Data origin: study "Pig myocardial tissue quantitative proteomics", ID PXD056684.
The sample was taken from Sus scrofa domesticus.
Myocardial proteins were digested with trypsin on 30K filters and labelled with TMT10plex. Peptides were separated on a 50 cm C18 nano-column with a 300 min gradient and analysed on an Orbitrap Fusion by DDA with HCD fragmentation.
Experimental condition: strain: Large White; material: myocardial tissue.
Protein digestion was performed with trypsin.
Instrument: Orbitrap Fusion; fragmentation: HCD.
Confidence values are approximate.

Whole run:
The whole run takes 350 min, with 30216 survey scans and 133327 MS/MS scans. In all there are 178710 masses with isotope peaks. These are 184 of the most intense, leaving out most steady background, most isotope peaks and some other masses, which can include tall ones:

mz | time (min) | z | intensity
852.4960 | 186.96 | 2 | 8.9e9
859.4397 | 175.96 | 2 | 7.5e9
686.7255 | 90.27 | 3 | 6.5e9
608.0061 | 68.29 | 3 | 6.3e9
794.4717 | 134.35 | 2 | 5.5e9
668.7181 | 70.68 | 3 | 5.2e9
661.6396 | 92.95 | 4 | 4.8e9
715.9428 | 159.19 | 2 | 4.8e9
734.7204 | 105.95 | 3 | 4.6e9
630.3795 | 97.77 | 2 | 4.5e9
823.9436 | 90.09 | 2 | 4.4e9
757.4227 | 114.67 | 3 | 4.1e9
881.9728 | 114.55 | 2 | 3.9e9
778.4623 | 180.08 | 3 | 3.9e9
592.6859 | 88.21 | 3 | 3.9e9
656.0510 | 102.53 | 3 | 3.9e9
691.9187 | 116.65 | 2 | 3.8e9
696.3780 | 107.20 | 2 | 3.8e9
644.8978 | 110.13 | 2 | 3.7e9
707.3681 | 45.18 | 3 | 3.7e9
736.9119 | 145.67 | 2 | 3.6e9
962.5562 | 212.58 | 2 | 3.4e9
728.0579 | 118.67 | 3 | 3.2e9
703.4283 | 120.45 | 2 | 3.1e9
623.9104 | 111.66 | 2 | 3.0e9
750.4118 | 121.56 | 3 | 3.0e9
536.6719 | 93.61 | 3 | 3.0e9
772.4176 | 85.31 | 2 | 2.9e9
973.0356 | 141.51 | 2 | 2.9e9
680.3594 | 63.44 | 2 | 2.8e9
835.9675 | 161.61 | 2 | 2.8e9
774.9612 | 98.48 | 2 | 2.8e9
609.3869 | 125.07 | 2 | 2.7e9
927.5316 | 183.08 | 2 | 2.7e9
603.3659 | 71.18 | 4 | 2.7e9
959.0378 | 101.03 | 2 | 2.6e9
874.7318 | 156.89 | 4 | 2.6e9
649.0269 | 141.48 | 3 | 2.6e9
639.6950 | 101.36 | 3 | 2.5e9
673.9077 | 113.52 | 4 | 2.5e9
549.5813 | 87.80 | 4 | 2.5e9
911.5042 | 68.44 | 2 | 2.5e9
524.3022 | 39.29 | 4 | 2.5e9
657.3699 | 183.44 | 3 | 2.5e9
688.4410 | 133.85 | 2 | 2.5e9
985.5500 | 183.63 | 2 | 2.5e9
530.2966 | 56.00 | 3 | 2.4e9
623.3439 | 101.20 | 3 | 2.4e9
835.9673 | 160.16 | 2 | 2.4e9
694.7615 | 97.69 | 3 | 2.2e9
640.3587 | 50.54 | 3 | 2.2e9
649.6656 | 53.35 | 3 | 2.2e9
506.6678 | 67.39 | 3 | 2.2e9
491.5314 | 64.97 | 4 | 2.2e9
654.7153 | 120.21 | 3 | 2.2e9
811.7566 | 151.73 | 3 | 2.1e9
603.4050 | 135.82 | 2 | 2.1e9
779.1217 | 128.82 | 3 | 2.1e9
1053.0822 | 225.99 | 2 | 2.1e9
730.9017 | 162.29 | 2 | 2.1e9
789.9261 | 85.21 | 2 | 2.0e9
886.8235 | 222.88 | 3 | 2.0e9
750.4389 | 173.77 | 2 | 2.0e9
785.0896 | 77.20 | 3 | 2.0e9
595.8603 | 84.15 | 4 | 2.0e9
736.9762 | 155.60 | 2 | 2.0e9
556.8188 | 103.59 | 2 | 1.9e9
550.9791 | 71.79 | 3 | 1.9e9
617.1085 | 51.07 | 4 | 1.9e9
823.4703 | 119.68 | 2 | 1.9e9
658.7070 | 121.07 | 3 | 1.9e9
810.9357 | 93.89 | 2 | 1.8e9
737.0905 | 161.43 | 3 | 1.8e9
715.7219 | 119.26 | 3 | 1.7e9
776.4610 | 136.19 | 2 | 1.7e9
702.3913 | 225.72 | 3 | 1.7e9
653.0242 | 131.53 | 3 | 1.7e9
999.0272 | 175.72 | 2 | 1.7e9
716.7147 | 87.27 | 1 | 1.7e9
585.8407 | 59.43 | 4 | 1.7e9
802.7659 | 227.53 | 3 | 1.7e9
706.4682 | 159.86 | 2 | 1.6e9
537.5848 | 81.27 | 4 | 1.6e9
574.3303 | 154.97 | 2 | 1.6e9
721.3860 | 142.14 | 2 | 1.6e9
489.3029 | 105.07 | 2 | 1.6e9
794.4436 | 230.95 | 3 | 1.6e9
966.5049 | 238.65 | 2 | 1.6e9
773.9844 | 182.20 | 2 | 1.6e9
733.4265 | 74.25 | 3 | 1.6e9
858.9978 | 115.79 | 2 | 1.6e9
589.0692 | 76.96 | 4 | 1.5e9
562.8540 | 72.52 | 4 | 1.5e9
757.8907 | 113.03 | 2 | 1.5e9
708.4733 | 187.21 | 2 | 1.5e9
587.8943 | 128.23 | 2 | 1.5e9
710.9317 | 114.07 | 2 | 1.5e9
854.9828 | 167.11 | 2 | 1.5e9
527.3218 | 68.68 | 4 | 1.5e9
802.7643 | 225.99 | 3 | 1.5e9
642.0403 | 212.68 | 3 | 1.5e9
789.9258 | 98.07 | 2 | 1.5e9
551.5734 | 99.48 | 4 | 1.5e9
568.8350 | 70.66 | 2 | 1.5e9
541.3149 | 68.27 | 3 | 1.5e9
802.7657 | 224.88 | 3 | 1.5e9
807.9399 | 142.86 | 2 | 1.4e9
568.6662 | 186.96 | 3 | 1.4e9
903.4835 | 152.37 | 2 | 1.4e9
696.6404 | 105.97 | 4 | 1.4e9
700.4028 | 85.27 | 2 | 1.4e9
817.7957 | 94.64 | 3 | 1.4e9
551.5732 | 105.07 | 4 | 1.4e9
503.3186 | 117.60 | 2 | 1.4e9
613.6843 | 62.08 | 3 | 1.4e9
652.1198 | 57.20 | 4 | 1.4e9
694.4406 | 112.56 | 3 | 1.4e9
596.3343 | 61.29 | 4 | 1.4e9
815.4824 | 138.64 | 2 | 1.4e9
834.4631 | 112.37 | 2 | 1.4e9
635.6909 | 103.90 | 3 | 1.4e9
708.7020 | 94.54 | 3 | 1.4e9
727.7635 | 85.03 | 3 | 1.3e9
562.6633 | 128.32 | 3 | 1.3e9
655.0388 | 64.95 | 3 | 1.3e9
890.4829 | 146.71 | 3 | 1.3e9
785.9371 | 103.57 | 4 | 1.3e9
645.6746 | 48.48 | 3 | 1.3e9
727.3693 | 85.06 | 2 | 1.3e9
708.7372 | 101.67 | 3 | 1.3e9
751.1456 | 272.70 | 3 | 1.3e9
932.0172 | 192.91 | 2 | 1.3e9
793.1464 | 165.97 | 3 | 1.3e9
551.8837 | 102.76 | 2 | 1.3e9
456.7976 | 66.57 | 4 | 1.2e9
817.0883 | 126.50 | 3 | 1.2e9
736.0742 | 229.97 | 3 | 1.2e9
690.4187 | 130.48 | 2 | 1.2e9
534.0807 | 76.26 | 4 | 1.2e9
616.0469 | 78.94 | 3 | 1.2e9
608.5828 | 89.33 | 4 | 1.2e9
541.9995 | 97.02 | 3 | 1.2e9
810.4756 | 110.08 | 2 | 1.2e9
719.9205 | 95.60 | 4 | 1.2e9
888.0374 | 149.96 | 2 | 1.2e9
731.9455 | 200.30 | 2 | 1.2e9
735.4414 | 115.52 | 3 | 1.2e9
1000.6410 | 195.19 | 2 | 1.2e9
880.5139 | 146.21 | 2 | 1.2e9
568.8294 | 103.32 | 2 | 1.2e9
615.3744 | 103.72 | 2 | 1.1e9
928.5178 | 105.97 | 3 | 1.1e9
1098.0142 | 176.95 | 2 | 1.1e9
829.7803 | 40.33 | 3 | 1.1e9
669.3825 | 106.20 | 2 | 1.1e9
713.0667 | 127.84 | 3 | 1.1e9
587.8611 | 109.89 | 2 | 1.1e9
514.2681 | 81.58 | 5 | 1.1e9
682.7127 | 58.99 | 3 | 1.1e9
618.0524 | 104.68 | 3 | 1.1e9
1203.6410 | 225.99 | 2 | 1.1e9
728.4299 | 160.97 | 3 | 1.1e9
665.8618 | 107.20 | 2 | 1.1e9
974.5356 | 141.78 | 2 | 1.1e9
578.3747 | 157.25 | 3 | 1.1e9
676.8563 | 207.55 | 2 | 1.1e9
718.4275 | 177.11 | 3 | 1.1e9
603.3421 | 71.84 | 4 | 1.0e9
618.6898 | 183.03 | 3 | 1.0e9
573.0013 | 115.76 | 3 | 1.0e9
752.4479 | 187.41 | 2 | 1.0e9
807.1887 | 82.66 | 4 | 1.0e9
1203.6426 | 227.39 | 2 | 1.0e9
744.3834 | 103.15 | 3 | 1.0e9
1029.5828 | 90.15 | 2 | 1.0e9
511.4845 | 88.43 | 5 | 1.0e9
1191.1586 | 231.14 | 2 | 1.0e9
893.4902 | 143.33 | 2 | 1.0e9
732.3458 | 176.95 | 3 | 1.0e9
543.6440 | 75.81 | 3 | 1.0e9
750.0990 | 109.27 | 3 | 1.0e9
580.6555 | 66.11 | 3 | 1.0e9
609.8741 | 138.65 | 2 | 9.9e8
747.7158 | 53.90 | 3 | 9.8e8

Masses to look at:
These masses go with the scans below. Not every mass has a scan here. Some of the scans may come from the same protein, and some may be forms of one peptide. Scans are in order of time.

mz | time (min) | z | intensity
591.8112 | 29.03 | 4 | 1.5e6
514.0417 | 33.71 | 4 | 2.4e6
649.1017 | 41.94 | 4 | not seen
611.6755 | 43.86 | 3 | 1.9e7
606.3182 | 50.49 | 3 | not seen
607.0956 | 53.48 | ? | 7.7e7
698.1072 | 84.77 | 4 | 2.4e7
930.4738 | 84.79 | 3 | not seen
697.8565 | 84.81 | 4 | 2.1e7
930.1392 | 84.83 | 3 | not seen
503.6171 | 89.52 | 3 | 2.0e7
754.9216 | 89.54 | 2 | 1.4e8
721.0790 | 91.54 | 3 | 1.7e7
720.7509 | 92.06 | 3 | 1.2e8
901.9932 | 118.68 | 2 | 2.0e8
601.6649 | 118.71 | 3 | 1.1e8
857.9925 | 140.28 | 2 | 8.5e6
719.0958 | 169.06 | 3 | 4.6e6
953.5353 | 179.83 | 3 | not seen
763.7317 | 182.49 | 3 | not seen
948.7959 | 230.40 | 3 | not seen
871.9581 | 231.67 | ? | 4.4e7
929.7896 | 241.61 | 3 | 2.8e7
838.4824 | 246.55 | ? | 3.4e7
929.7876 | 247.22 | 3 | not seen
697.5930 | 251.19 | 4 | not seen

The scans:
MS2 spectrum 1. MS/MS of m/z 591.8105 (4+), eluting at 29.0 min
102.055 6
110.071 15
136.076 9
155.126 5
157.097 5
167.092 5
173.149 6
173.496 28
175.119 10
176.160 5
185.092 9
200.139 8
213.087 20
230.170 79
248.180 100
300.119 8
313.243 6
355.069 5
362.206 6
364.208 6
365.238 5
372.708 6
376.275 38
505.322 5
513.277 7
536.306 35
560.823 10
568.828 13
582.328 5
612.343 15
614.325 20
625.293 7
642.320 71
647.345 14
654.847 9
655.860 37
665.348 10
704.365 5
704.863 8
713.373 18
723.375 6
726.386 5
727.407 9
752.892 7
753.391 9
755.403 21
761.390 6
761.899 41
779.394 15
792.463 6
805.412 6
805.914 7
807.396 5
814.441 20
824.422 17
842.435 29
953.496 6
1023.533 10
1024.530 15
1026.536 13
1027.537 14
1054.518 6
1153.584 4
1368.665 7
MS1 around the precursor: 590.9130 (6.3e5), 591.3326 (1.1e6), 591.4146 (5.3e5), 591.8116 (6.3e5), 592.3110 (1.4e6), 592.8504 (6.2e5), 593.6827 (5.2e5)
Putative peptide: NLREEISPDSSK[TMT6plex]NEC[Carbamidomethyl]K[TMT6plex]
ID confidence: 99%
Protein: Serotransferrin (TF, P09571)
Ions assigned: 230.170 intact tag, 642.320 b5, 761.899 y9^2, 376.275 y1, 655.860 y7^2, 536.306 y2, 842.435 b7, 755.403 b6, 614.325 a5, 213.087 PD internal, 814.441 a7, 713.373 y8^2, 824.422 b7-H2O, 612.343 y6^2, 779.394 y4, 568.828 y5^2, 665.348 y3, 727.407 a6, 753.391 y9-NH3^2, 185.092 SP internal, 300.119 SPD internal, 200.139 a2, 704.863 y8-NH3^2, 513.277 b4, 805.914 y10^2+i, 625.293 b5-NH3, 752.892 y9-H2O^2, 805.412 y10^2, 102.055 imm E, 1054.518 b9, 157.097 SP-CO internal, 704.365 y8-H2O^2

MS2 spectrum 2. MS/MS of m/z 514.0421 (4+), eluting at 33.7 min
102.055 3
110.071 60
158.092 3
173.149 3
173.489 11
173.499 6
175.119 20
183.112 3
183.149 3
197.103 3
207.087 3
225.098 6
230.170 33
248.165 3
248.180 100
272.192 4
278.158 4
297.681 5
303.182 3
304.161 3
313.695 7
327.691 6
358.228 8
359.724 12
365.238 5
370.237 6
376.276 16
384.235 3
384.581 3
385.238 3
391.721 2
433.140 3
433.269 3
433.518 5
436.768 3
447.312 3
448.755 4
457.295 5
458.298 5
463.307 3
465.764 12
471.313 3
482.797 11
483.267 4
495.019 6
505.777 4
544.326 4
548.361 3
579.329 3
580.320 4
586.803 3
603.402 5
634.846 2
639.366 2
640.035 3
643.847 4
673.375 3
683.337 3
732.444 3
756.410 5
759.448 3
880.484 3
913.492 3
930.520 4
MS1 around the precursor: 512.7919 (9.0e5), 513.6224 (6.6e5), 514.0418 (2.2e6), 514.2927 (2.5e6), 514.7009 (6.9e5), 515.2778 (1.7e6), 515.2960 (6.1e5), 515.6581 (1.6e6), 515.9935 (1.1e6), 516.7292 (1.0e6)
Putative peptide: [TMT6plex]-HSTVLENLPDK[TMT6plex]ADR
ID confidence: 99%
Protein: Serotransferrin (TF, P09571)
Ions assigned: 110.071 imm H, 230.170 intact tag, 175.119 y1, 359.724 y4^2, 465.764 y6^2, 327.691 b4^2, 756.410 PDK[TMT6plex]AD internal, 505.777 b7^2, 278.158 b3^2, 448.755 b6^2, 643.847 y9^2, 930.520 y6, 544.326 DK[TMT6plex]A internal, 102.055 imm E, 579.329 y8^2, 913.492 y6-NH3, 384.235 b5^2, 158.092 y1-NH3, 634.846 y9-H2O^2

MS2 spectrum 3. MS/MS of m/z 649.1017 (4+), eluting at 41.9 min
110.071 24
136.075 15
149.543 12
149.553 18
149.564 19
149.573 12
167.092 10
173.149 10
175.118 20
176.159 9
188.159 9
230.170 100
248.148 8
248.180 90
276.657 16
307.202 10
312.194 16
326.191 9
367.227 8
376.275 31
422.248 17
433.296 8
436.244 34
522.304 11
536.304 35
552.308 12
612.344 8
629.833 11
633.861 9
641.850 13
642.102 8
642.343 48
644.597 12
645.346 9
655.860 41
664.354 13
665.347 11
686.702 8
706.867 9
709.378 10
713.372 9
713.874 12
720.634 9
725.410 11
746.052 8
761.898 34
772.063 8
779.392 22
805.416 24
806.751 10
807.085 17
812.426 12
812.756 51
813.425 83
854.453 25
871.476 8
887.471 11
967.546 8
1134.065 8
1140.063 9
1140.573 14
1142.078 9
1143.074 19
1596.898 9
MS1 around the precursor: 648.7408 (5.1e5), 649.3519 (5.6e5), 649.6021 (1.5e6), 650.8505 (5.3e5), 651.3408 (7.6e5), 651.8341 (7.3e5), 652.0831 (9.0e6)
Compared with scan 1, the neutral mass is about 229.16 Da heavier. The peaks in common include that scan's y2, y3, y4, y6^2, y7^2, y8^2, y9^2 and y10^2. Shifted by that mass: scan 1's b5 to 871.476.
Putative peptide: [TMT6plex]-NLREEISPDSSK[TMT6plex]NEC[Carbamidomethyl]K[TMT6plex]
ID confidence: 99%
Protein: Serotransferrin (TF, P09571)
Ions assigned: 230.170 intact tag, 642.343 b9^2, 655.860 y7^2, 536.304 y2, 761.898 y9^2, 436.244 b5^2, 376.275 y1, 854.453 b5-NH3, 805.416 y10^2, 779.392 y4, 713.874 y8^2+i, 644.597 p-H2O^4, 725.410 b4-NH3, 665.347 y3, 307.202 b3^2, 713.372 y8^2, 967.546 b6-NH3, 686.702 b14^3, 871.476 b5, 612.344 y6^2

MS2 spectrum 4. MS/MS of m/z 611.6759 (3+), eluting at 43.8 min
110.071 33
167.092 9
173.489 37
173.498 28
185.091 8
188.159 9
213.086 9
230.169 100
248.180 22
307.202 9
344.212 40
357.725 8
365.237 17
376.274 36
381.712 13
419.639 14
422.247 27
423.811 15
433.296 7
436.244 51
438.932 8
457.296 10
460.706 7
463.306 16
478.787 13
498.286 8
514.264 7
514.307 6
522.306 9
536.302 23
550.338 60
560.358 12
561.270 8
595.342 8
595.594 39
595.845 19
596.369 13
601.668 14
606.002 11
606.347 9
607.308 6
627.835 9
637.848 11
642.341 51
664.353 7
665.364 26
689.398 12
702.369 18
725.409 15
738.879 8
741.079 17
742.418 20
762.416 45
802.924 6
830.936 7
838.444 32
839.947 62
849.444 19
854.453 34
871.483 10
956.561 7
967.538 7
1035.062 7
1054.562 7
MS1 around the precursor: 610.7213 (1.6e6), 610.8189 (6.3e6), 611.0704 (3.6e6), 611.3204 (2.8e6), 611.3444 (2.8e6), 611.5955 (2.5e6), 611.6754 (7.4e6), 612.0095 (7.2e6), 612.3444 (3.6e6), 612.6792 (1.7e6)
Against scan 3, this peptide measures about 760.37 Da lighter. The peaks in common include that scan's b3^2, b5, b5^2, b9^2 and y1. Shifted by that mass, divided by the ion's charge: that scan's y9^2 to 381.712 (y5^2 here).
Putative peptide: [TMT6plex]-NLREEISPDSSK[TMT6plex]
ID confidence: 99%
Protein: Serotransferrin (TF, P09571)
Ions assigned: 230.169 intact tag, 550.338 y3, 436.244 b5^2, 642.341 b9^2, 762.416 y5, 344.212 b1, 376.274 y1, 854.453 b5-NH3, 665.364 y4, 536.302 b7^2, 849.444 y6, 463.306 y2, 725.409 b4-NH3, 596.369 b3-NH3, 381.712 y5^2, 606.002 p-NH3^3, 871.483 b5, 457.296 b2, 307.202 b3^2, 213.086 PD internal, 185.091 SP internal, 1054.562 b7-NH3, 967.538 b6-NH3

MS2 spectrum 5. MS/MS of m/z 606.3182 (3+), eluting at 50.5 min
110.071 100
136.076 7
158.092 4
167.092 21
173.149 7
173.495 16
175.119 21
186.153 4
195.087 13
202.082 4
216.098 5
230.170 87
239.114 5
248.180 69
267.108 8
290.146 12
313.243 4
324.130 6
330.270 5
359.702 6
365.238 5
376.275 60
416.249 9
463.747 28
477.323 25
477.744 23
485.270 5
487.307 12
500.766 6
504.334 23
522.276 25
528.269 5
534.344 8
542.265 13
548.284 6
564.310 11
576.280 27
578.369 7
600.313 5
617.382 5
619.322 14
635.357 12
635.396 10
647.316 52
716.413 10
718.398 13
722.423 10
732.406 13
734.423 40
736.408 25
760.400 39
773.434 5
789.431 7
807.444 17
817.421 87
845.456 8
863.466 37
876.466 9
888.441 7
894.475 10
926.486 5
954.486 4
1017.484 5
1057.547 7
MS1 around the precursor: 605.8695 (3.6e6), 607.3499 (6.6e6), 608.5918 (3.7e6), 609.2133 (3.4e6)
Putative peptide: [TMT6plex]-WC[Carbamidomethyl]AIGHEETQK[TMT6plex]
ID confidence: 99%
Protein: Serotransferrin (TF, P09571)
Ions assigned: 110.071 imm H, 817.421 b5, 230.170 intact tag, 376.275 y1, 647.316 b3, 734.423 y4, 760.400 b4, 863.466 y5, 576.280 b2, 504.334 y2, 477.744 b6^2, 167.092 GH-CO internal, 619.322 a3, 195.087 GH internal, 732.406 a4, 542.265 b7^2, 487.307 y2-NH3, 716.413 y4-H2O, 416.249 b1, 845.456 y5-H2O, 267.108 HE internal, 789.431 a5, 1057.547 y7, 500.766 y6^2, 324.130 GHE internal, 548.284 a2, 600.313 p-H2O^3, 239.114 HE-CO internal, 926.486 a6, 954.486 b6
Looks chimeric with: [TMT6plex]-YEITASNSSGTTK[TMT6plex], charge 3, m/z 606.33; its peaks: 477.323 y2, 522.276 b2, 578.369 y3, 635.357 b3, 635.396 y4, 722.423 y5, 736.408 b4, 807.444 b5, 894.475 b6

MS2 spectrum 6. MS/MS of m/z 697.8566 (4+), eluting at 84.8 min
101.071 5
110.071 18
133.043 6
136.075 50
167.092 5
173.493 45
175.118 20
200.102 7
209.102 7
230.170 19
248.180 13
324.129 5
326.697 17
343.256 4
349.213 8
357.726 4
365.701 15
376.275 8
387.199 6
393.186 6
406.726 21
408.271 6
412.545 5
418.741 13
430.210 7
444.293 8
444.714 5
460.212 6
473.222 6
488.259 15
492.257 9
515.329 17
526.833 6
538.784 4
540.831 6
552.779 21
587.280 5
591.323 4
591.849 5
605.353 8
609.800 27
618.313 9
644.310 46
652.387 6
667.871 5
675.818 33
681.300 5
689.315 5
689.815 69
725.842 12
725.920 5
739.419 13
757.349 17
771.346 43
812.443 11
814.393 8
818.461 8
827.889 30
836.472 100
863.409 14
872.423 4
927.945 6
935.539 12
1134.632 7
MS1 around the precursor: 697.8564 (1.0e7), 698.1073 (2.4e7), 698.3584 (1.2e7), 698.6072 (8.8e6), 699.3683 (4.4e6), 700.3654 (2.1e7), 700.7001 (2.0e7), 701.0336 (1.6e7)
Putative peptide: [TMT6plex]-RPVDDYENC[Carbamidomethyl]YLAQVPSHAVVAR
ID confidence: 98%
Protein: Serotransferrin (TF, P09571) (or a close relative)
Ions assigned: 836.472 y8, 689.815 b9^2, 136.075 imm Y, 771.346 b10^2, 827.889 b11^2, 609.800 b8^2, 406.726 b5^2, 552.779 b7^2, 175.118 y1, 230.170 intact tag, 110.071 imm H, 326.697 y6^2, 515.329 y5, 488.259 b6^2, 863.409 b12^2, 418.741 y8^2, 739.419 y7, 935.539 y9, 812.443 b5, 492.257 PSHAV internal, 444.293 y4, 349.213 b4^2, 818.461 y8-H2O, 200.102 AQ internal, 1134.632 y11, 209.102 HA internal, 133.043 imm C(cam), 652.387 y6, 393.186 PSHA internal, 101.071 imm Q, 681.300 b9-NH3^2, 591.323 PSHAVV internal

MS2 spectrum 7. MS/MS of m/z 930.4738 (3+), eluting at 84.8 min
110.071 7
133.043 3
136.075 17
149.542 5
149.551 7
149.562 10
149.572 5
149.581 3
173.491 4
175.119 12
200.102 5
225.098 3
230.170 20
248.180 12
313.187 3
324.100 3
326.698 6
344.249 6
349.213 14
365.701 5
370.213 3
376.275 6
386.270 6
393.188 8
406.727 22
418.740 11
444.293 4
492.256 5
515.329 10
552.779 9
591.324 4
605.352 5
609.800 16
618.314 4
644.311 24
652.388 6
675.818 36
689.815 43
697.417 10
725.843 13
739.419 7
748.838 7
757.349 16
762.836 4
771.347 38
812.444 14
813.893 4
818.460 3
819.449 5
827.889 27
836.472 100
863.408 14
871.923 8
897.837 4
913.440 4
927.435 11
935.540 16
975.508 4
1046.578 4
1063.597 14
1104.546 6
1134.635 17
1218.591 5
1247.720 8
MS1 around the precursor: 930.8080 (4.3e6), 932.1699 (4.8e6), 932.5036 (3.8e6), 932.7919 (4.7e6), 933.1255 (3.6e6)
Putative peptide: [TMT6plex]-RPVDDYENC[Carbamidomethyl]YLAQVPSHAVVAR isolated at M+1
ID confidence: 99%
Protein: Serotransferrin (TF, P09571) (or a close relative)
Ions assigned: 836.472 y8, 689.815 b9^2, 771.347 b10^2, 827.889 b11^2, 406.727 b5^2, 230.170 intact tag, 1134.635 y11, 136.075 imm Y, 935.540 y9, 609.800 b8^2, 812.444 b5, 863.408 b12^2, 1063.597 y10, 349.213 b4^2, 175.119 y1, 418.740 y8^2, 927.435 b13^2, 697.417 b4, 515.329 y5, 552.779 b7^2, 1247.720 y12, 393.188 PSHA internal, 110.071 imm H, 739.419 y7, 652.388 y6, 1104.546 b7, 386.270 b1, 326.698 y6^2, 819.449 y8-NH3, 492.256 PSHAV internal, 200.102 AQ internal, 1218.591 b8, 444.293 y4, 591.324 PSHAVV internal, 762.836 b10-NH3^2, 975.508 b6, 1046.578 y10-NH3, 818.460 y8-H2O, 370.213 y7^2, 225.098 SH internal, 133.043 imm C(cam), 313.187 LAQ internal, 324.100 C[Carbamidomethyl]Y internal

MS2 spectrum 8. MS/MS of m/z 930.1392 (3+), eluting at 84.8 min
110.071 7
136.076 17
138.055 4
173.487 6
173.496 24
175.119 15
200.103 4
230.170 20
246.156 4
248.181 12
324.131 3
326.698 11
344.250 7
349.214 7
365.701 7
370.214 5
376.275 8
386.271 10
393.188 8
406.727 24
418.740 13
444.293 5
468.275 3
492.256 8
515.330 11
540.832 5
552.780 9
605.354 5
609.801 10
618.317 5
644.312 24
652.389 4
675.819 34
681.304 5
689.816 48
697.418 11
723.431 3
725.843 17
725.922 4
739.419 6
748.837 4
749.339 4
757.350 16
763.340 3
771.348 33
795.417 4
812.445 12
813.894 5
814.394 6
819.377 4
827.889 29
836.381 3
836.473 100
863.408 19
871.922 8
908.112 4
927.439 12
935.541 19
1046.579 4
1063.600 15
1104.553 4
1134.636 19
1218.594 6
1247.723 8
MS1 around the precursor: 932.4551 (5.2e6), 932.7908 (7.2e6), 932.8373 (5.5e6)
Same neutral mass as scan 6, in a different charge state and at about the same time. Shared peaks include scan 6's y5, y6, y6^2, y7, y8, y8^2, y9 and y11.
Putative peptide: [TMT6plex]-RPVDDYENC[Carbamidomethyl]YLAQVPSHAVVAR
ID confidence: 99%
Protein: Serotransferrin (TF, P09571) (or a close relative)
Ions assigned: 836.473 y8, 689.816 b9^2, 771.348 b10^2, 827.889 b11^2, 406.727 b5^2, 230.170 intact tag, 1134.636 y11, 935.541 y9, 863.408 b12^2, 136.076 imm Y, 175.119 y1, 1063.600 y10, 418.740 y8^2, 812.445 b5, 927.439 b13^2, 515.330 y5, 326.698 y6^2, 697.418 b4, 386.271 b1, 609.801 b8^2, 552.780 b7^2, 492.256 PSHAV internal, 393.188 PSHA internal, 1247.723 y12, 349.214 b4^2, 110.071 imm H, 739.419 y7, 1218.594 b8, 444.293 y4, 370.214 y7^2, 681.304 b9-NH3^2, 200.103 AQ internal, 819.377 b11-NH3^2, 1046.579 y10-NH3, 1104.553 b7, 652.389 y6, 795.417 b5-NH3, 246.156 y2, 468.275 y9^2

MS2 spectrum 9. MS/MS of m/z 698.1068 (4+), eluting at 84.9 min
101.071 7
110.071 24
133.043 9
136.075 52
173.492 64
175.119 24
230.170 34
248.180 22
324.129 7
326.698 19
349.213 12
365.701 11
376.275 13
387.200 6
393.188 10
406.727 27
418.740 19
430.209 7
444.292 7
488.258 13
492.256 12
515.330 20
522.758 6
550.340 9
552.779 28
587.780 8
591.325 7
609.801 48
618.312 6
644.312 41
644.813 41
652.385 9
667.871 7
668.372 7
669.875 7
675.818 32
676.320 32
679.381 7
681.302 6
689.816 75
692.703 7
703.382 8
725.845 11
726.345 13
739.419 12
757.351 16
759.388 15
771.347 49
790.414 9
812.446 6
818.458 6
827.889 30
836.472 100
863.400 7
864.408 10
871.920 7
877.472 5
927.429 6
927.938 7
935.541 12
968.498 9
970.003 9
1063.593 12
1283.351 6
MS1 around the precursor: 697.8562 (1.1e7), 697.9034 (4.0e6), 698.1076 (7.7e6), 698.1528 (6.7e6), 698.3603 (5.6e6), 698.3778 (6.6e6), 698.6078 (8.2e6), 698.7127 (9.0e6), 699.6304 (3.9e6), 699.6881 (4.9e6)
Putative peptide: [TMT6plex]-RPVDDYENC[Carbamidomethyl]YLAQVPSHAVVAR isolated at M+1
ID confidence: 98%
Protein: Serotransferrin (TF, P09571) (or a close relative)
Ions assigned: 836.472 y8, 689.816 b9^2, 136.075 imm Y, 771.347 b10^2, 609.801 b8^2, 230.170 intact tag, 827.889 b11^2, 552.779 b7^2, 406.727 b5^2, 175.119 y1, 110.071 imm H, 515.330 y5, 418.740 y8^2, 326.698 y6^2, 488.258 b6^2, 492.256 PSHAV internal, 349.213 b4^2, 935.541 y9, 739.419 y7, 1063.593 y10, 393.188 PSHA internal, 652.385 y6, 133.043 imm C(cam), 927.938 b13^2+i, 101.071 imm Q, 444.292 y4, 863.400 b12^2, 591.325 PSHAVV internal, 818.458 y8-H2O, 812.446 b5, 927.429 b13^2, 681.302 b9-NH3^2

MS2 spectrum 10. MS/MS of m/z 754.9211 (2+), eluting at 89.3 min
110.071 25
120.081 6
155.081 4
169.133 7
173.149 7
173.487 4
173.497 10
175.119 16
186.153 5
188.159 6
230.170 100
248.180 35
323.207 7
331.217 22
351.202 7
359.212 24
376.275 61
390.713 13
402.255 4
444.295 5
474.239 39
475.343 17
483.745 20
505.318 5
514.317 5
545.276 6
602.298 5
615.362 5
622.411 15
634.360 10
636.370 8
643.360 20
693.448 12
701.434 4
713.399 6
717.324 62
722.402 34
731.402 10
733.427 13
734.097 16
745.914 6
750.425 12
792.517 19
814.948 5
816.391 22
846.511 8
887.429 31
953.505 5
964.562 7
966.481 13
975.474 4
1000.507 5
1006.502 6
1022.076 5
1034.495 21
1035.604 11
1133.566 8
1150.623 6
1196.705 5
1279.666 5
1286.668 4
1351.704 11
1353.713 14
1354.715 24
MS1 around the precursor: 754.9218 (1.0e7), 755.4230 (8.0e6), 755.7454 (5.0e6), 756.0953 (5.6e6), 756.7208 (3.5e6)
Putative peptide: [TMT6plex]-EDAGDVAFVK[TMT6plex]
ID confidence: 99%
Protein: Serotransferrin (TF, P09571)
Ions assigned: 230.170 intact tag, 717.324 b5, 376.275 y1, 474.239 b2, 887.429 b7, 359.212 b1, 331.217 a1, 816.391 b6, 1034.495 b8, 792.517 y5, 475.343 y2, 622.411 y3, 693.448 y4, 1035.604 y8, 1133.566 b9, 964.562 y7, 1006.502 a8, 545.276 b3, 120.081 imm F, 1150.623 y9, 745.914 p-H2O^2, 602.298 b4

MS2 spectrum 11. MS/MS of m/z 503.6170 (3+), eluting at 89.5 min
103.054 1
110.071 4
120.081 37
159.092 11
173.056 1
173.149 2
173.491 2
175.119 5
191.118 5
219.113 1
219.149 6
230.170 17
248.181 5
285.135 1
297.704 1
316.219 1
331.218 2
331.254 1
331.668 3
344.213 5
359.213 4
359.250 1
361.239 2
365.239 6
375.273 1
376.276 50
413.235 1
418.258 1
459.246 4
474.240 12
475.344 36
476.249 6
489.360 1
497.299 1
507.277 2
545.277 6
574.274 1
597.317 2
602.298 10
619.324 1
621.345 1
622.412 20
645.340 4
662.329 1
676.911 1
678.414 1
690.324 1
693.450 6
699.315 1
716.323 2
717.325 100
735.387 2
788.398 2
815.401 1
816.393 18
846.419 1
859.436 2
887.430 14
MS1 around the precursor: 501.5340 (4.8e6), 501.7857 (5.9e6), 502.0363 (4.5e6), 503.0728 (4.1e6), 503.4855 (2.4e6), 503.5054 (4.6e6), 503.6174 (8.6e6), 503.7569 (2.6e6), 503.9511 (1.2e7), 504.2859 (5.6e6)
Same neutral mass as scan 10, at another charge and at about the same time. The peaks in common include scan 10's b4, b5, b6, b7, y1, y2, y3 and y4.
Putative peptide: [TMT6plex]-EDAGDVAFVK[TMT6plex]
ID confidence: 99%
Protein: Serotransferrin (TF, P09571)
Ions assigned: 717.325 b5, 376.276 y1, 120.081 imm F, 475.344 y2, 622.412 y3, 816.393 b6, 230.170 intact tag, 887.430 b7, 474.240 b2, 602.298 b4, 693.450 y4, 545.277 b3, 191.118 AF-CO internal, 359.213 b1, 788.398 a6, 331.218 a1, 859.436 a7, 699.315 b5-H2O, 219.113 AF internal, 173.056 GD internal, 359.250 y1-NH3

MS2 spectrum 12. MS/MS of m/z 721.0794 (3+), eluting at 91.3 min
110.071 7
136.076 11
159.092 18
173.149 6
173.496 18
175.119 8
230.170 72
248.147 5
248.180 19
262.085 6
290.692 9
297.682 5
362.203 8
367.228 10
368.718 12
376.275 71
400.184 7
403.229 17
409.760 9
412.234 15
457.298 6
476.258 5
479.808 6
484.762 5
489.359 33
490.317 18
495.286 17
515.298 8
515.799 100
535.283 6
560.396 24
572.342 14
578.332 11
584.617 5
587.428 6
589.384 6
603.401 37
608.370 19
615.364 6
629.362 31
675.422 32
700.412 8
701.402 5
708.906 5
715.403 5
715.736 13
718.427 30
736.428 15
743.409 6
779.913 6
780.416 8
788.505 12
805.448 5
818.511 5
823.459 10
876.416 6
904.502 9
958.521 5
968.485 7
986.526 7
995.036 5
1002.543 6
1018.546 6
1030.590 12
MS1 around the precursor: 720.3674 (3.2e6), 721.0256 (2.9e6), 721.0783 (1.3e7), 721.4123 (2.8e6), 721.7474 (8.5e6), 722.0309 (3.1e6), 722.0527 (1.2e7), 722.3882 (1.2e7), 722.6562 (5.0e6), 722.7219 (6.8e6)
Putative peptide: [TMT6plex]-K[TMT6plex]SSGPDLNWN[Deamidated]NLK[TMT6plex]
ID confidence: 99%
Protein: Serotransferrin (TF, P09571)
Ions assigned: 515.799 b6^2, 230.170 intact tag, 376.275 y1, 603.401 y3, 489.359 y2, 629.362 b8^2, 718.427 y4, 159.092 imm W, 572.342 b7^2, 1030.590 b6, 904.502 y5, 409.760 b4^2, 780.416 b10^2+i, 779.913 b10^2, 1018.546 y6, 587.428 b1, 701.402 y4-NH3, 818.511 b4, 715.403 p-NH3^3

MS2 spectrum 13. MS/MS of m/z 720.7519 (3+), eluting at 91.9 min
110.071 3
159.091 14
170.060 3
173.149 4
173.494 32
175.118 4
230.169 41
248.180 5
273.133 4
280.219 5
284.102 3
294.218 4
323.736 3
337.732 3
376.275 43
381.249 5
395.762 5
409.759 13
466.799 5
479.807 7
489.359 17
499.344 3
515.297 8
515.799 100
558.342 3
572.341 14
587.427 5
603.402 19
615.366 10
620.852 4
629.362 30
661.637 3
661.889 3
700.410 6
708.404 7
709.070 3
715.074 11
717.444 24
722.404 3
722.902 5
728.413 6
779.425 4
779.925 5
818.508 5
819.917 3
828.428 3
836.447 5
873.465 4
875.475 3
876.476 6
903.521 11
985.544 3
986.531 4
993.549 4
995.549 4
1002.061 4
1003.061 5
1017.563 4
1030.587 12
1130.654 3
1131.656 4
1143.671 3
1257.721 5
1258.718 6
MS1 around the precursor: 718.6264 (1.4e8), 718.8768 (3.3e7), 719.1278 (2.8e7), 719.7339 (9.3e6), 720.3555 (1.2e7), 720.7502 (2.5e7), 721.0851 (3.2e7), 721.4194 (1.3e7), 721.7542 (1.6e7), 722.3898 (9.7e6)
Relative to scan 12, this peptide measures about 0.98 Da lighter. The peaks in common include that scan's b4^2, b6, b6^2, b7^2, b8^2, y1, y2 and y3. Shifted by that mass, divided by the ion's charge: scan 12's b10^2 to 779.425, y4 to 717.444, y5 to 903.521, y6 to 1017.563.
Putative peptide: [TMT6plex]-K[TMT6plex]SSGPDLNWNNLK[TMT6plex]
ID confidence: 99%
Protein: Serotransferrin (TF, P09571)
Ions assigned: 515.799 b6^2, 376.275 y1, 230.169 intact tag, 629.362 b8^2, 717.444 y4, 603.402 y3, 489.359 y2, 159.091 imm W, 572.341 b7^2, 409.759 b4^2, 1030.587 b6, 903.521 y5, 715.074 p-NH3^3, 700.410 y4-NH3, 1258.718 b8+i, 836.447 b11^2, 779.925 b10^2+i, 1257.721 b8, 587.427 b1, 818.508 b4, 381.249 b3^2, 722.902 b9^2+i, 620.852 b8-NH3^2, 1017.563 y6, 294.218 b1^2, 1131.656 y7+i, 779.425 b10^2, 722.404 b9^2, 337.732 b2^2, 1143.671 b7, 1130.654 y7

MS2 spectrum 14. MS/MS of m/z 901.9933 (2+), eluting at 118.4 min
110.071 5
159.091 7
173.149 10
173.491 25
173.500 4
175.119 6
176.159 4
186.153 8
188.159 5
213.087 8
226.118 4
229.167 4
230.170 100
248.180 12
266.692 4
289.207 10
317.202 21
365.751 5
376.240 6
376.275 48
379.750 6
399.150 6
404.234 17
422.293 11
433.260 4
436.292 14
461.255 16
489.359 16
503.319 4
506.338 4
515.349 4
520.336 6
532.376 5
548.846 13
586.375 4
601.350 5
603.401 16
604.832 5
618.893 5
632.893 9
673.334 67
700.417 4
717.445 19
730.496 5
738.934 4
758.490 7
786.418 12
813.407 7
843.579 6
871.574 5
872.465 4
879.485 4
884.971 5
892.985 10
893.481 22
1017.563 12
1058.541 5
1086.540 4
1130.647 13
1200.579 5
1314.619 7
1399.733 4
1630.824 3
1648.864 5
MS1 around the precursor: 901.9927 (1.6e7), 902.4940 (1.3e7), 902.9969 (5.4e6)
Compared with scan 13, the neutral mass is about 357.26 Da lighter. Shared peaks include that scan's y1, y2, y3, y4, y6 and y7. Moved by the same mass: scan 13's b4 to 461.255 (b3 here), b6 to 673.334 (b5 here), b7 to 786.418 (b6 here).
Putative peptide: [TMT6plex]-SSGPDLNWNNLK[TMT6plex]
ID confidence: 99%
Protein: Serotransferrin (TF, P09571)
Ions assigned: 230.170 intact tag, 673.334 b5, 376.275 y1, 893.481 p-NH3^2, 317.202 b1, 717.445 y4, 404.234 b2, 489.359 y2, 461.255 b3, 603.401 y3, 1130.647 y7, 786.418 b6, 1017.563 y6, 289.207 a1, 892.985 p-H2O^2, 213.087 PD internal, 159.091 imm W, 1314.619 b10, 376.240 a2, 1200.579 b9, 1058.541 a8, 700.417 y4-NH3, 586.375 y3-NH3, 1086.540 b8, 433.260 a3

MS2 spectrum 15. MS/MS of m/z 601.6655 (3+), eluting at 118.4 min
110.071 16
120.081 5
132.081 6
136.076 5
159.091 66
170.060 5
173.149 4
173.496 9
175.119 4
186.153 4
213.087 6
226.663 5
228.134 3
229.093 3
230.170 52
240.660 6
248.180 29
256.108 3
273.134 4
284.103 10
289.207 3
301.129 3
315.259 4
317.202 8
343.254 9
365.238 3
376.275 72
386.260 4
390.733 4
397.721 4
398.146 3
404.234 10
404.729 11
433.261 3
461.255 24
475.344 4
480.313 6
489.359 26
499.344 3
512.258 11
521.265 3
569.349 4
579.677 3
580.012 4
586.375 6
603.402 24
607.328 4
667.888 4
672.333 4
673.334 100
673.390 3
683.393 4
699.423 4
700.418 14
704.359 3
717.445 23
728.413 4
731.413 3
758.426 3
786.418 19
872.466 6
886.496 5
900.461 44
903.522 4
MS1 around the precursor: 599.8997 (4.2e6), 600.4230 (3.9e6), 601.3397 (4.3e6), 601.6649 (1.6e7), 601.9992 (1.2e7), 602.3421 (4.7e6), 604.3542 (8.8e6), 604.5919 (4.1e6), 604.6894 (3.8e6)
The same neutral mass as scan 14, in a different charge state and at about the same time. The peaks in common include that scan's b2, b3, b5, b6, y1, y2, y3 and y4.
Putative peptide: [TMT6plex]-SSGPDLNWNNLK[TMT6plex]
ID confidence: 99%
Protein: Serotransferrin (TF, P09571)
Ions assigned: 673.334 b5, 376.275 y1, 159.091 imm W, 230.170 intact tag, 900.461 b7, 489.359 y2, 603.402 y3, 461.255 b3, 717.445 y4, 786.418 b6, 700.418 y4-NH3, 404.234 b2, 317.202 b1, 872.466 a7, 213.087 PD internal, 586.375 y3-NH3, 886.496 y5-NH3, 903.522 y5, 273.134 NW-CO internal, 433.261 a3, 301.129 NW internal, 758.426 a6, 228.134 LN internal, 289.207 a1, 229.093 NN internal

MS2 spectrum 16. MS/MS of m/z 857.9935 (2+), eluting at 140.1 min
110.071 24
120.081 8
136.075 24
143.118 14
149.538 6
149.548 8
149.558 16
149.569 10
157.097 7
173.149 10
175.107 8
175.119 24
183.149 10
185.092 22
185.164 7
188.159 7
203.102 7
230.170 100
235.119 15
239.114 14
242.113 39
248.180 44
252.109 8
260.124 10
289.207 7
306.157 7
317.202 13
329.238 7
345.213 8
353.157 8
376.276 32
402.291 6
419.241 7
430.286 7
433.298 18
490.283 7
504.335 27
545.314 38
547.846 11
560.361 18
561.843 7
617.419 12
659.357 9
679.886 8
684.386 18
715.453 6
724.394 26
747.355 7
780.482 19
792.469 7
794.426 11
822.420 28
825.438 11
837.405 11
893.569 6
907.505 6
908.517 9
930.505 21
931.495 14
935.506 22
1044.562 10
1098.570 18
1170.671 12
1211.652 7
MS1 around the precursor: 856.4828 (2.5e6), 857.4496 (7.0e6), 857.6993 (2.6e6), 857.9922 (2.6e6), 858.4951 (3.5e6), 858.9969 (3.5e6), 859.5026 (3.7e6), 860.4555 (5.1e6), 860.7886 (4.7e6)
Putative peptide: [TMT6plex]-SLDGGYIYIAGK[TMT6plex]
ID confidence: 75%
Close rivals: [TMT6plex]-SLDGGYLYIAGK[TMT6plex] [20%]
These differ only by I and L, which have the same mass.
Protein: Serotransferrin (TF, P09571)
Ions assigned (first sequence): 230.170 intact tag, 545.314 b3, 376.276 y1, 822.420 b6, 504.335 y3, 136.075 imm Y, 935.506 b7, 780.482 y5, 1098.570 b8, 433.298 y2, 317.202 b1, 1170.671 y9, 617.419 y4, 794.426 a6, 659.357 b5, 289.207 a1, 1211.652 b9, 430.286 b2, 893.569 y6, 402.291 a2, 907.505 a7

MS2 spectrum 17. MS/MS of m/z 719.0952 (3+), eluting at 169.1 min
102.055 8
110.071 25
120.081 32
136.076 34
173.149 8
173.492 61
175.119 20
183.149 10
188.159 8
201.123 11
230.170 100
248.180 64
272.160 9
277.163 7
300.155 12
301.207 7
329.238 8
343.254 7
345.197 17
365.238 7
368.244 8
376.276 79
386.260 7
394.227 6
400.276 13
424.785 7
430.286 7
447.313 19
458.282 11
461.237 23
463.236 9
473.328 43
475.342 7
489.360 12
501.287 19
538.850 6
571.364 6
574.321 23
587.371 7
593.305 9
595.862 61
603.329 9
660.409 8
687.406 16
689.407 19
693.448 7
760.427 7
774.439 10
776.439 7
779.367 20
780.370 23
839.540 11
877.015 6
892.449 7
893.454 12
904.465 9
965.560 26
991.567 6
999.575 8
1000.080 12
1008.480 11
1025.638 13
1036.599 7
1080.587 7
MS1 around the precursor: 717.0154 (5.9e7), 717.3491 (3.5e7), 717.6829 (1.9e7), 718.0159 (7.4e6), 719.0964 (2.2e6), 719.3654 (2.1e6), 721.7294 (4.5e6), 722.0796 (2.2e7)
Putative peptide: [TMT6plex]-DLLFK[TMT6plex]DSANGFLK[TMT6plex]
ID confidence: 99%
Protein: Serotransferrin (TF, P09571)
Ions assigned: 230.170 intact tag, 376.276 y1, 595.862 b6^2, 120.081 imm F, 965.560 y7, 345.197 b1, 489.360 y2, 458.282 b2, 430.286 a2, 1080.587 y8, 693.448 y4, 760.427 b10^2, 571.364 b3

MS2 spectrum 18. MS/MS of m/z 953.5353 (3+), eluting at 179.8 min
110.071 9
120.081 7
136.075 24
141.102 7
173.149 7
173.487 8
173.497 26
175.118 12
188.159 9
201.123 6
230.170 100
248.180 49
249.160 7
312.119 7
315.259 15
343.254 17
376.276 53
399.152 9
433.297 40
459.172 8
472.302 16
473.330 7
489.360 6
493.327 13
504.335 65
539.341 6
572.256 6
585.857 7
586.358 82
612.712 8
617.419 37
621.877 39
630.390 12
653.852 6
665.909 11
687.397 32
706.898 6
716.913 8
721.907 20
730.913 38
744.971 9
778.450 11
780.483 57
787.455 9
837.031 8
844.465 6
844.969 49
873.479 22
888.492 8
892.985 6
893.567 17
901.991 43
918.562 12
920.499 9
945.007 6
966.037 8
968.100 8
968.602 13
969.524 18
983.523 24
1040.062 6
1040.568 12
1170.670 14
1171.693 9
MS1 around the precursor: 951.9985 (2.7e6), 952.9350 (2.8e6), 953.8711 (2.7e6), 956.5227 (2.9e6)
Putative peptide: [TMT6plex]-IVK[TMT6plex]GEADAMSLDGGYIYIAGK[TMT6plex]
ID confidence: 99%
Protein: Serotransferrin (TF, P09571)
Ions assigned: 230.170 intact tag, 586.358 b7^2, 504.335 y3, 780.483 y5, 376.276 y1, 844.969 b12^2, 901.991 b14^2, 433.297 y2, 621.877 b8^2, 730.913 b10^2, 617.419 y4, 687.397 b9^2, 983.523 b15^2, 136.075 imm Y, 873.479 b13^2, 721.907 b10-H2O^2, 893.567 y6, 343.254 b1, 315.259 a1, 1170.670 y9, 493.327 b5^2, 1040.568 b16^2+i, 778.450 b11-H2O^2, 787.455 b11^2, 892.985 b14-H2O^2, 1040.062 b16^2, 201.123 SL internal

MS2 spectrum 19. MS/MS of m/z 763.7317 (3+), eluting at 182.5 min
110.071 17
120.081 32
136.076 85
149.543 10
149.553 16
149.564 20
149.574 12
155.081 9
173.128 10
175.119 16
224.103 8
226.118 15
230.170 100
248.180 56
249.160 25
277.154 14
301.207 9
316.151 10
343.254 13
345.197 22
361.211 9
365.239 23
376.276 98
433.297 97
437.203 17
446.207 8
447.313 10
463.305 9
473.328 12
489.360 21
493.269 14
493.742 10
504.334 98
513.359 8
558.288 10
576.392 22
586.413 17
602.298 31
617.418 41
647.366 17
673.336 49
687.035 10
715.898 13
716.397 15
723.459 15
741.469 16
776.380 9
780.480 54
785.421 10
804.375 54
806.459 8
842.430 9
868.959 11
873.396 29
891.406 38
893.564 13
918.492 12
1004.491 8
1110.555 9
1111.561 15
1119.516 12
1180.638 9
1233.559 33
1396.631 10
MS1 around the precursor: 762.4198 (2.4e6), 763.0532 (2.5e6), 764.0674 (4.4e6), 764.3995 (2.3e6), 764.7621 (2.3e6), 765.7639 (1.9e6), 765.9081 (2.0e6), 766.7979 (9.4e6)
Against scan 18, this peptide measures about 569.41 Da lighter. The peaks in common include scan 18's y1, y2, y3, y4, y5 and y6.
Putative peptide: [TMT6plex]-GEADAMSLDGGYIYIAGK[TMT6plex]
ID confidence: 80%
Close rivals: [TMT6plex]-GEADAMSLDGGYLYIAGK[TMT6plex] [20%]
These differ only by I and L, which have the same mass.
Protein: Serotransferrin (TF, P09571)
Ions assigned (first sequence): 230.170 intact tag, 376.276 y1, 504.334 y3, 433.297 y2, 136.076 imm Y, 804.375 b6, 780.480 y5, 673.336 b5, 617.418 y4, 891.406 b7, 1233.559 b11, 602.298 b4, 873.396 b7-H2O, 249.160 YI-CO internal, 277.154 YI internal, 893.564 y6, 1119.516 b9, 1396.631 b12, 316.151 SLD internal, 776.380 a6, 1004.491 b8

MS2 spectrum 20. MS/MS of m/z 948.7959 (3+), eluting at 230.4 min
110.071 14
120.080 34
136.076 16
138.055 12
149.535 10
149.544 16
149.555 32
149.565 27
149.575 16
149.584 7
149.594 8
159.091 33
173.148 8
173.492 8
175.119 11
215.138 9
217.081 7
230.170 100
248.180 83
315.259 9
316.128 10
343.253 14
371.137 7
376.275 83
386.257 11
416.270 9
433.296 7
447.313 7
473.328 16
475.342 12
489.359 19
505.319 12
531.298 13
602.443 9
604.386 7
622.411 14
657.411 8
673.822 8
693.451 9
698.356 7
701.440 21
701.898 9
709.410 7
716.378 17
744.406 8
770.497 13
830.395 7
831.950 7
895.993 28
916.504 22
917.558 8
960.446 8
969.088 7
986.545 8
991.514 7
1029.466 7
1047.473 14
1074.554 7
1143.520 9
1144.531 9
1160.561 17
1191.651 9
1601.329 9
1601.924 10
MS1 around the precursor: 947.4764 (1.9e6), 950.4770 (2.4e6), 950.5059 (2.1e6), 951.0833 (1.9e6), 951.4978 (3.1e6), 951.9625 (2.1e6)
Putative peptide: [TMT6plex]-SVDGQEDSIWELLNQAQEH[Carbamidomethyl]FGR
ID confidence: 40%
Protein: Serotransferrin (TF, P09571), if the peptide is right
Ions assigned: 230.170 intact tag, 120.080 imm F, 159.091 imm W, 1160.561 b9, 716.378 b5, 1047.473 b8, 110.071 imm H, 531.298 b3, 175.119 y1, 1144.531 y9+i, 416.270 b2, 1143.520 y9, 960.446 b7, 698.356 b5-H2O, 830.395 y6

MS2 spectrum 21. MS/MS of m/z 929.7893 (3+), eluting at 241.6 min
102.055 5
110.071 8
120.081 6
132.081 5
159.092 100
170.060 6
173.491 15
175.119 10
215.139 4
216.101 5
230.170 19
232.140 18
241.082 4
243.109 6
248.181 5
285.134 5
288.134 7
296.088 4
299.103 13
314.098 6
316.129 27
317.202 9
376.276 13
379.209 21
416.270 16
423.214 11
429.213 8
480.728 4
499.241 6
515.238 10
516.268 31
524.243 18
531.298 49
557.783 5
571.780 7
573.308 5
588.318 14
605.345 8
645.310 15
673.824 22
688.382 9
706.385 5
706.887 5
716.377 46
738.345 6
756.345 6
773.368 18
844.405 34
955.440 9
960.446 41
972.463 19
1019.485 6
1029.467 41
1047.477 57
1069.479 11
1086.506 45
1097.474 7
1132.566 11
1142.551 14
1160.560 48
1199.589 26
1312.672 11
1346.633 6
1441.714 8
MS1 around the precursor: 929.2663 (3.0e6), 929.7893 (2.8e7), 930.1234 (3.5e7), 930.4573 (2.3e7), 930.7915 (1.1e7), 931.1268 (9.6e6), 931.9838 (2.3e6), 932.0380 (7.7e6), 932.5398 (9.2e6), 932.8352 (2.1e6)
Putative peptide: [TMT6plex]-SVDGQEDSIWELLNQAQEHFGR
ID confidence: 99%
Protein: Serotransferrin (TF, P09571)
Ions assigned: 159.092 imm W, 1047.477 b8, 531.298 b3, 1160.560 b9, 716.377 b5, 1086.506 y9, 960.446 b7, 1029.467 b8-H2O, 844.405 y7, 516.268 y4, 316.129 WE internal, 1199.589 y10, 379.209 y3, 230.170 intact tag, 972.463 y8, 773.368 y6, 232.140 y2, 416.270 b2, 645.310 y5, 1142.551 b9-H2O, 588.318 b4, 1069.479 y9-NH3, 1132.566 a9, 1312.672 y11, 175.119 y1, 955.440 y8-NH3, 688.382 a5, 317.202 b1, 110.071 imm H, 429.213 IWE internal, 1441.714 y12, 288.134 WE-CO internal, 1346.633 b10, 1019.485 a8, 243.109 NQ internal, 756.345 y6-NH3, 120.081 imm F, 499.241 y4-NH3, 102.055 imm E, 285.134 HF internal

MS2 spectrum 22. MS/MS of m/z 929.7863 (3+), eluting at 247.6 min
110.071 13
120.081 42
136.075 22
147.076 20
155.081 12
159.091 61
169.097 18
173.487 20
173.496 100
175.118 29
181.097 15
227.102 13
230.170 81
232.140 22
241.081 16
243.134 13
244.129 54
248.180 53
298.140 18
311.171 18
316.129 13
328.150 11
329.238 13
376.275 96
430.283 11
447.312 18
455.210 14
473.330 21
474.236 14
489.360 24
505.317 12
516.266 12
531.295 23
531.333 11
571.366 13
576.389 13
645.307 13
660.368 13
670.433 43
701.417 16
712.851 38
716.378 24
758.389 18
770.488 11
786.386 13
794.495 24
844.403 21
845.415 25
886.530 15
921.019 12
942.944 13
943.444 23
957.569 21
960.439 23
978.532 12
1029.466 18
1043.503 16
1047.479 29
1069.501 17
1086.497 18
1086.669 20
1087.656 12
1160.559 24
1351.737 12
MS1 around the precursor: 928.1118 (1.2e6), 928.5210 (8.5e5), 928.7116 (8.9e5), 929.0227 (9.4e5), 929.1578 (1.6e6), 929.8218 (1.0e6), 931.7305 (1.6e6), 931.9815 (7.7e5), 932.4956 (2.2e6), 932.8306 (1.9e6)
Same precursor as scan 21, but 6 min later. The peaks in common include that scan's b8, b9, y1, y2, y4, y5, y7 and y9.
Putative peptide: [TMT6plex]-SVDGQEDSIWELLNQAQEHFGR
ID confidence: 98%
Protein: Serotransferrin (TF, P09571)
Ions assigned: 230.170 intact tag, 159.091 imm W, 120.081 imm F, 712.851 y12-NH3^2, 1047.479 b8, 175.118 y1, 845.415 b6, 716.378 b5, 1160.559 b9, 960.439 b7, 531.295 b3, 232.140 y2, 844.403 y7, 1086.497 y9, 1029.466 b8-H2O, 110.071 imm H, 645.307 y5, 516.266 y4

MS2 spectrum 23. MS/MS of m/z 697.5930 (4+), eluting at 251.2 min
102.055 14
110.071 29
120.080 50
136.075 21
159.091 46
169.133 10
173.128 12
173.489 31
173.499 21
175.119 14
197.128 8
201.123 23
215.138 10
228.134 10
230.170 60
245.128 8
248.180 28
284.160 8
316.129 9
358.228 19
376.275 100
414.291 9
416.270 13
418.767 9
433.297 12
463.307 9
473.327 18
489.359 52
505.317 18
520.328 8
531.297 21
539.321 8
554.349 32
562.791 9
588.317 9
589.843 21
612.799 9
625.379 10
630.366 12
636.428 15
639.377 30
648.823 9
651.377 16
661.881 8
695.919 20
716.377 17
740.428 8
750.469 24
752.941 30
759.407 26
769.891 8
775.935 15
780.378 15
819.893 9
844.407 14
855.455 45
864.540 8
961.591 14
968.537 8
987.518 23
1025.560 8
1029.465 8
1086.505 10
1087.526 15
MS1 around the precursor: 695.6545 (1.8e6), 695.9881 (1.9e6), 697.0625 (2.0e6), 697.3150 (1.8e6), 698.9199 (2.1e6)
Same neutral mass as scan 21, in a different charge state, but 10 min later. The peaks in common include scan 21's b2, b3, b4, b5, y1, y7 and y9.
Putative peptide: [TMT6plex]-SVDGQEDSIWELLNQAQEHFGR
ID confidence: 90%
Protein: Serotransferrin (TF, P09571)
Ions assigned: 230.170 intact tag, 120.080 imm F, 159.091 imm W, 110.071 imm H, 531.297 b3, 716.377 b5, 102.055 imm E, 844.407 y7, 175.119 y1, 416.270 b2, 1086.505 y9, 588.317 b4, 1029.465 b8-H2O

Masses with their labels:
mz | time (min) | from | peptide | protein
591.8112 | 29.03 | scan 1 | NLREEISPDSSK[TMT6plex]NEC[Carbamidomethyl]K[TMT6plex] | TF
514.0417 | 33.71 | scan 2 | [TMT6plex]-HSTVLENLPDK[TMT6plex]ADR | TF
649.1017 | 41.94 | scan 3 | [TMT6plex]-NLREEISPDSSK[TMT6plex]NEC[Carbamidomethyl]K[TMT6plex] | TF
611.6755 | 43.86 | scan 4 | [TMT6plex]-NLREEISPDSSK[TMT6plex] | TF
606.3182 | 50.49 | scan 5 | [TMT6plex]-WC[Carbamidomethyl]AIGHEETQK[TMT6plex] | TF
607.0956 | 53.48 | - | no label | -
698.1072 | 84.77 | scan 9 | [TMT6plex]-RPVDDYENC[Carbamidomethyl]YLAQVPSHAVVAR isolated at M+1 | TF (or a close relative)
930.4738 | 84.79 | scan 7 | [TMT6plex]-RPVDDYENC[Carbamidomethyl]YLAQVPSHAVVAR isolated at M+1 | TF (or a close relative)
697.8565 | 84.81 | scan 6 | [TMT6plex]-RPVDDYENC[Carbamidomethyl]YLAQVPSHAVVAR | TF (or a close relative)
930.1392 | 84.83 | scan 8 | [TMT6plex]-RPVDDYENC[Carbamidomethyl]YLAQVPSHAVVAR | TF (or a close relative)
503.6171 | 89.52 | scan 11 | [TMT6plex]-EDAGDVAFVK[TMT6plex] | TF
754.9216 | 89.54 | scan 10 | [TMT6plex]-EDAGDVAFVK[TMT6plex] | TF
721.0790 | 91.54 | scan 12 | [TMT6plex]-K[TMT6plex]SSGPDLNWN[Deamidated]NLK[TMT6plex] | TF
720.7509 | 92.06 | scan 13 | [TMT6plex]-K[TMT6plex]SSGPDLNWNNLK[TMT6plex] | TF
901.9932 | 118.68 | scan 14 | [TMT6plex]-SSGPDLNWNNLK[TMT6plex] | TF
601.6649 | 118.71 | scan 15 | [TMT6plex]-SSGPDLNWNNLK[TMT6plex] | TF
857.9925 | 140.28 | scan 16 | [TMT6plex]-SLDGGYIYIAGK[TMT6plex] (I or L uncertain) | TF
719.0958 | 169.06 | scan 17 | [TMT6plex]-DLLFK[TMT6plex]DSANGFLK[TMT6plex] | TF
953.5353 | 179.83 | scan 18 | [TMT6plex]-IVK[TMT6plex]GEADAMSLDGGYIYIAGK[TMT6plex] | TF
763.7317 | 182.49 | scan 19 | [TMT6plex]-GEADAMSLDGGYIYIAGK[TMT6plex] (I or L uncertain) | TF
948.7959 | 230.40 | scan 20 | [TMT6plex]-SVDGQEDSIWELLNQAQEH[Carbamidomethyl]FGR (only a guess) | TF, if the peptide is right
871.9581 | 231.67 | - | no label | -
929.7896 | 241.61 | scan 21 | [TMT6plex]-SVDGQEDSIWELLNQAQEHFGR | TF
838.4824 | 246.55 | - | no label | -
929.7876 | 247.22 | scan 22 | [TMT6plex]-SVDGQEDSIWELLNQAQEHFGR | TF
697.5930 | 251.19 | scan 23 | [TMT6plex]-SVDGQEDSIWELLNQAQEHFGR | TF

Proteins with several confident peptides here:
- Scans 1, 2, 3, 4, 5, 6, 7, 8, 9, 10, 11, 12, 13, 14, 15, 16, 17, 18, 19, 21, 22 and 23: 13 peptides of Serotransferrin (TF, P09571). These scans cover residues 201-224, 237-280, 296-308, 329-344, 348-358, 385-405 and 439-451 of its 696 residues. 1 of the peptides could also come from a close relative. Scan 20 may belong here too.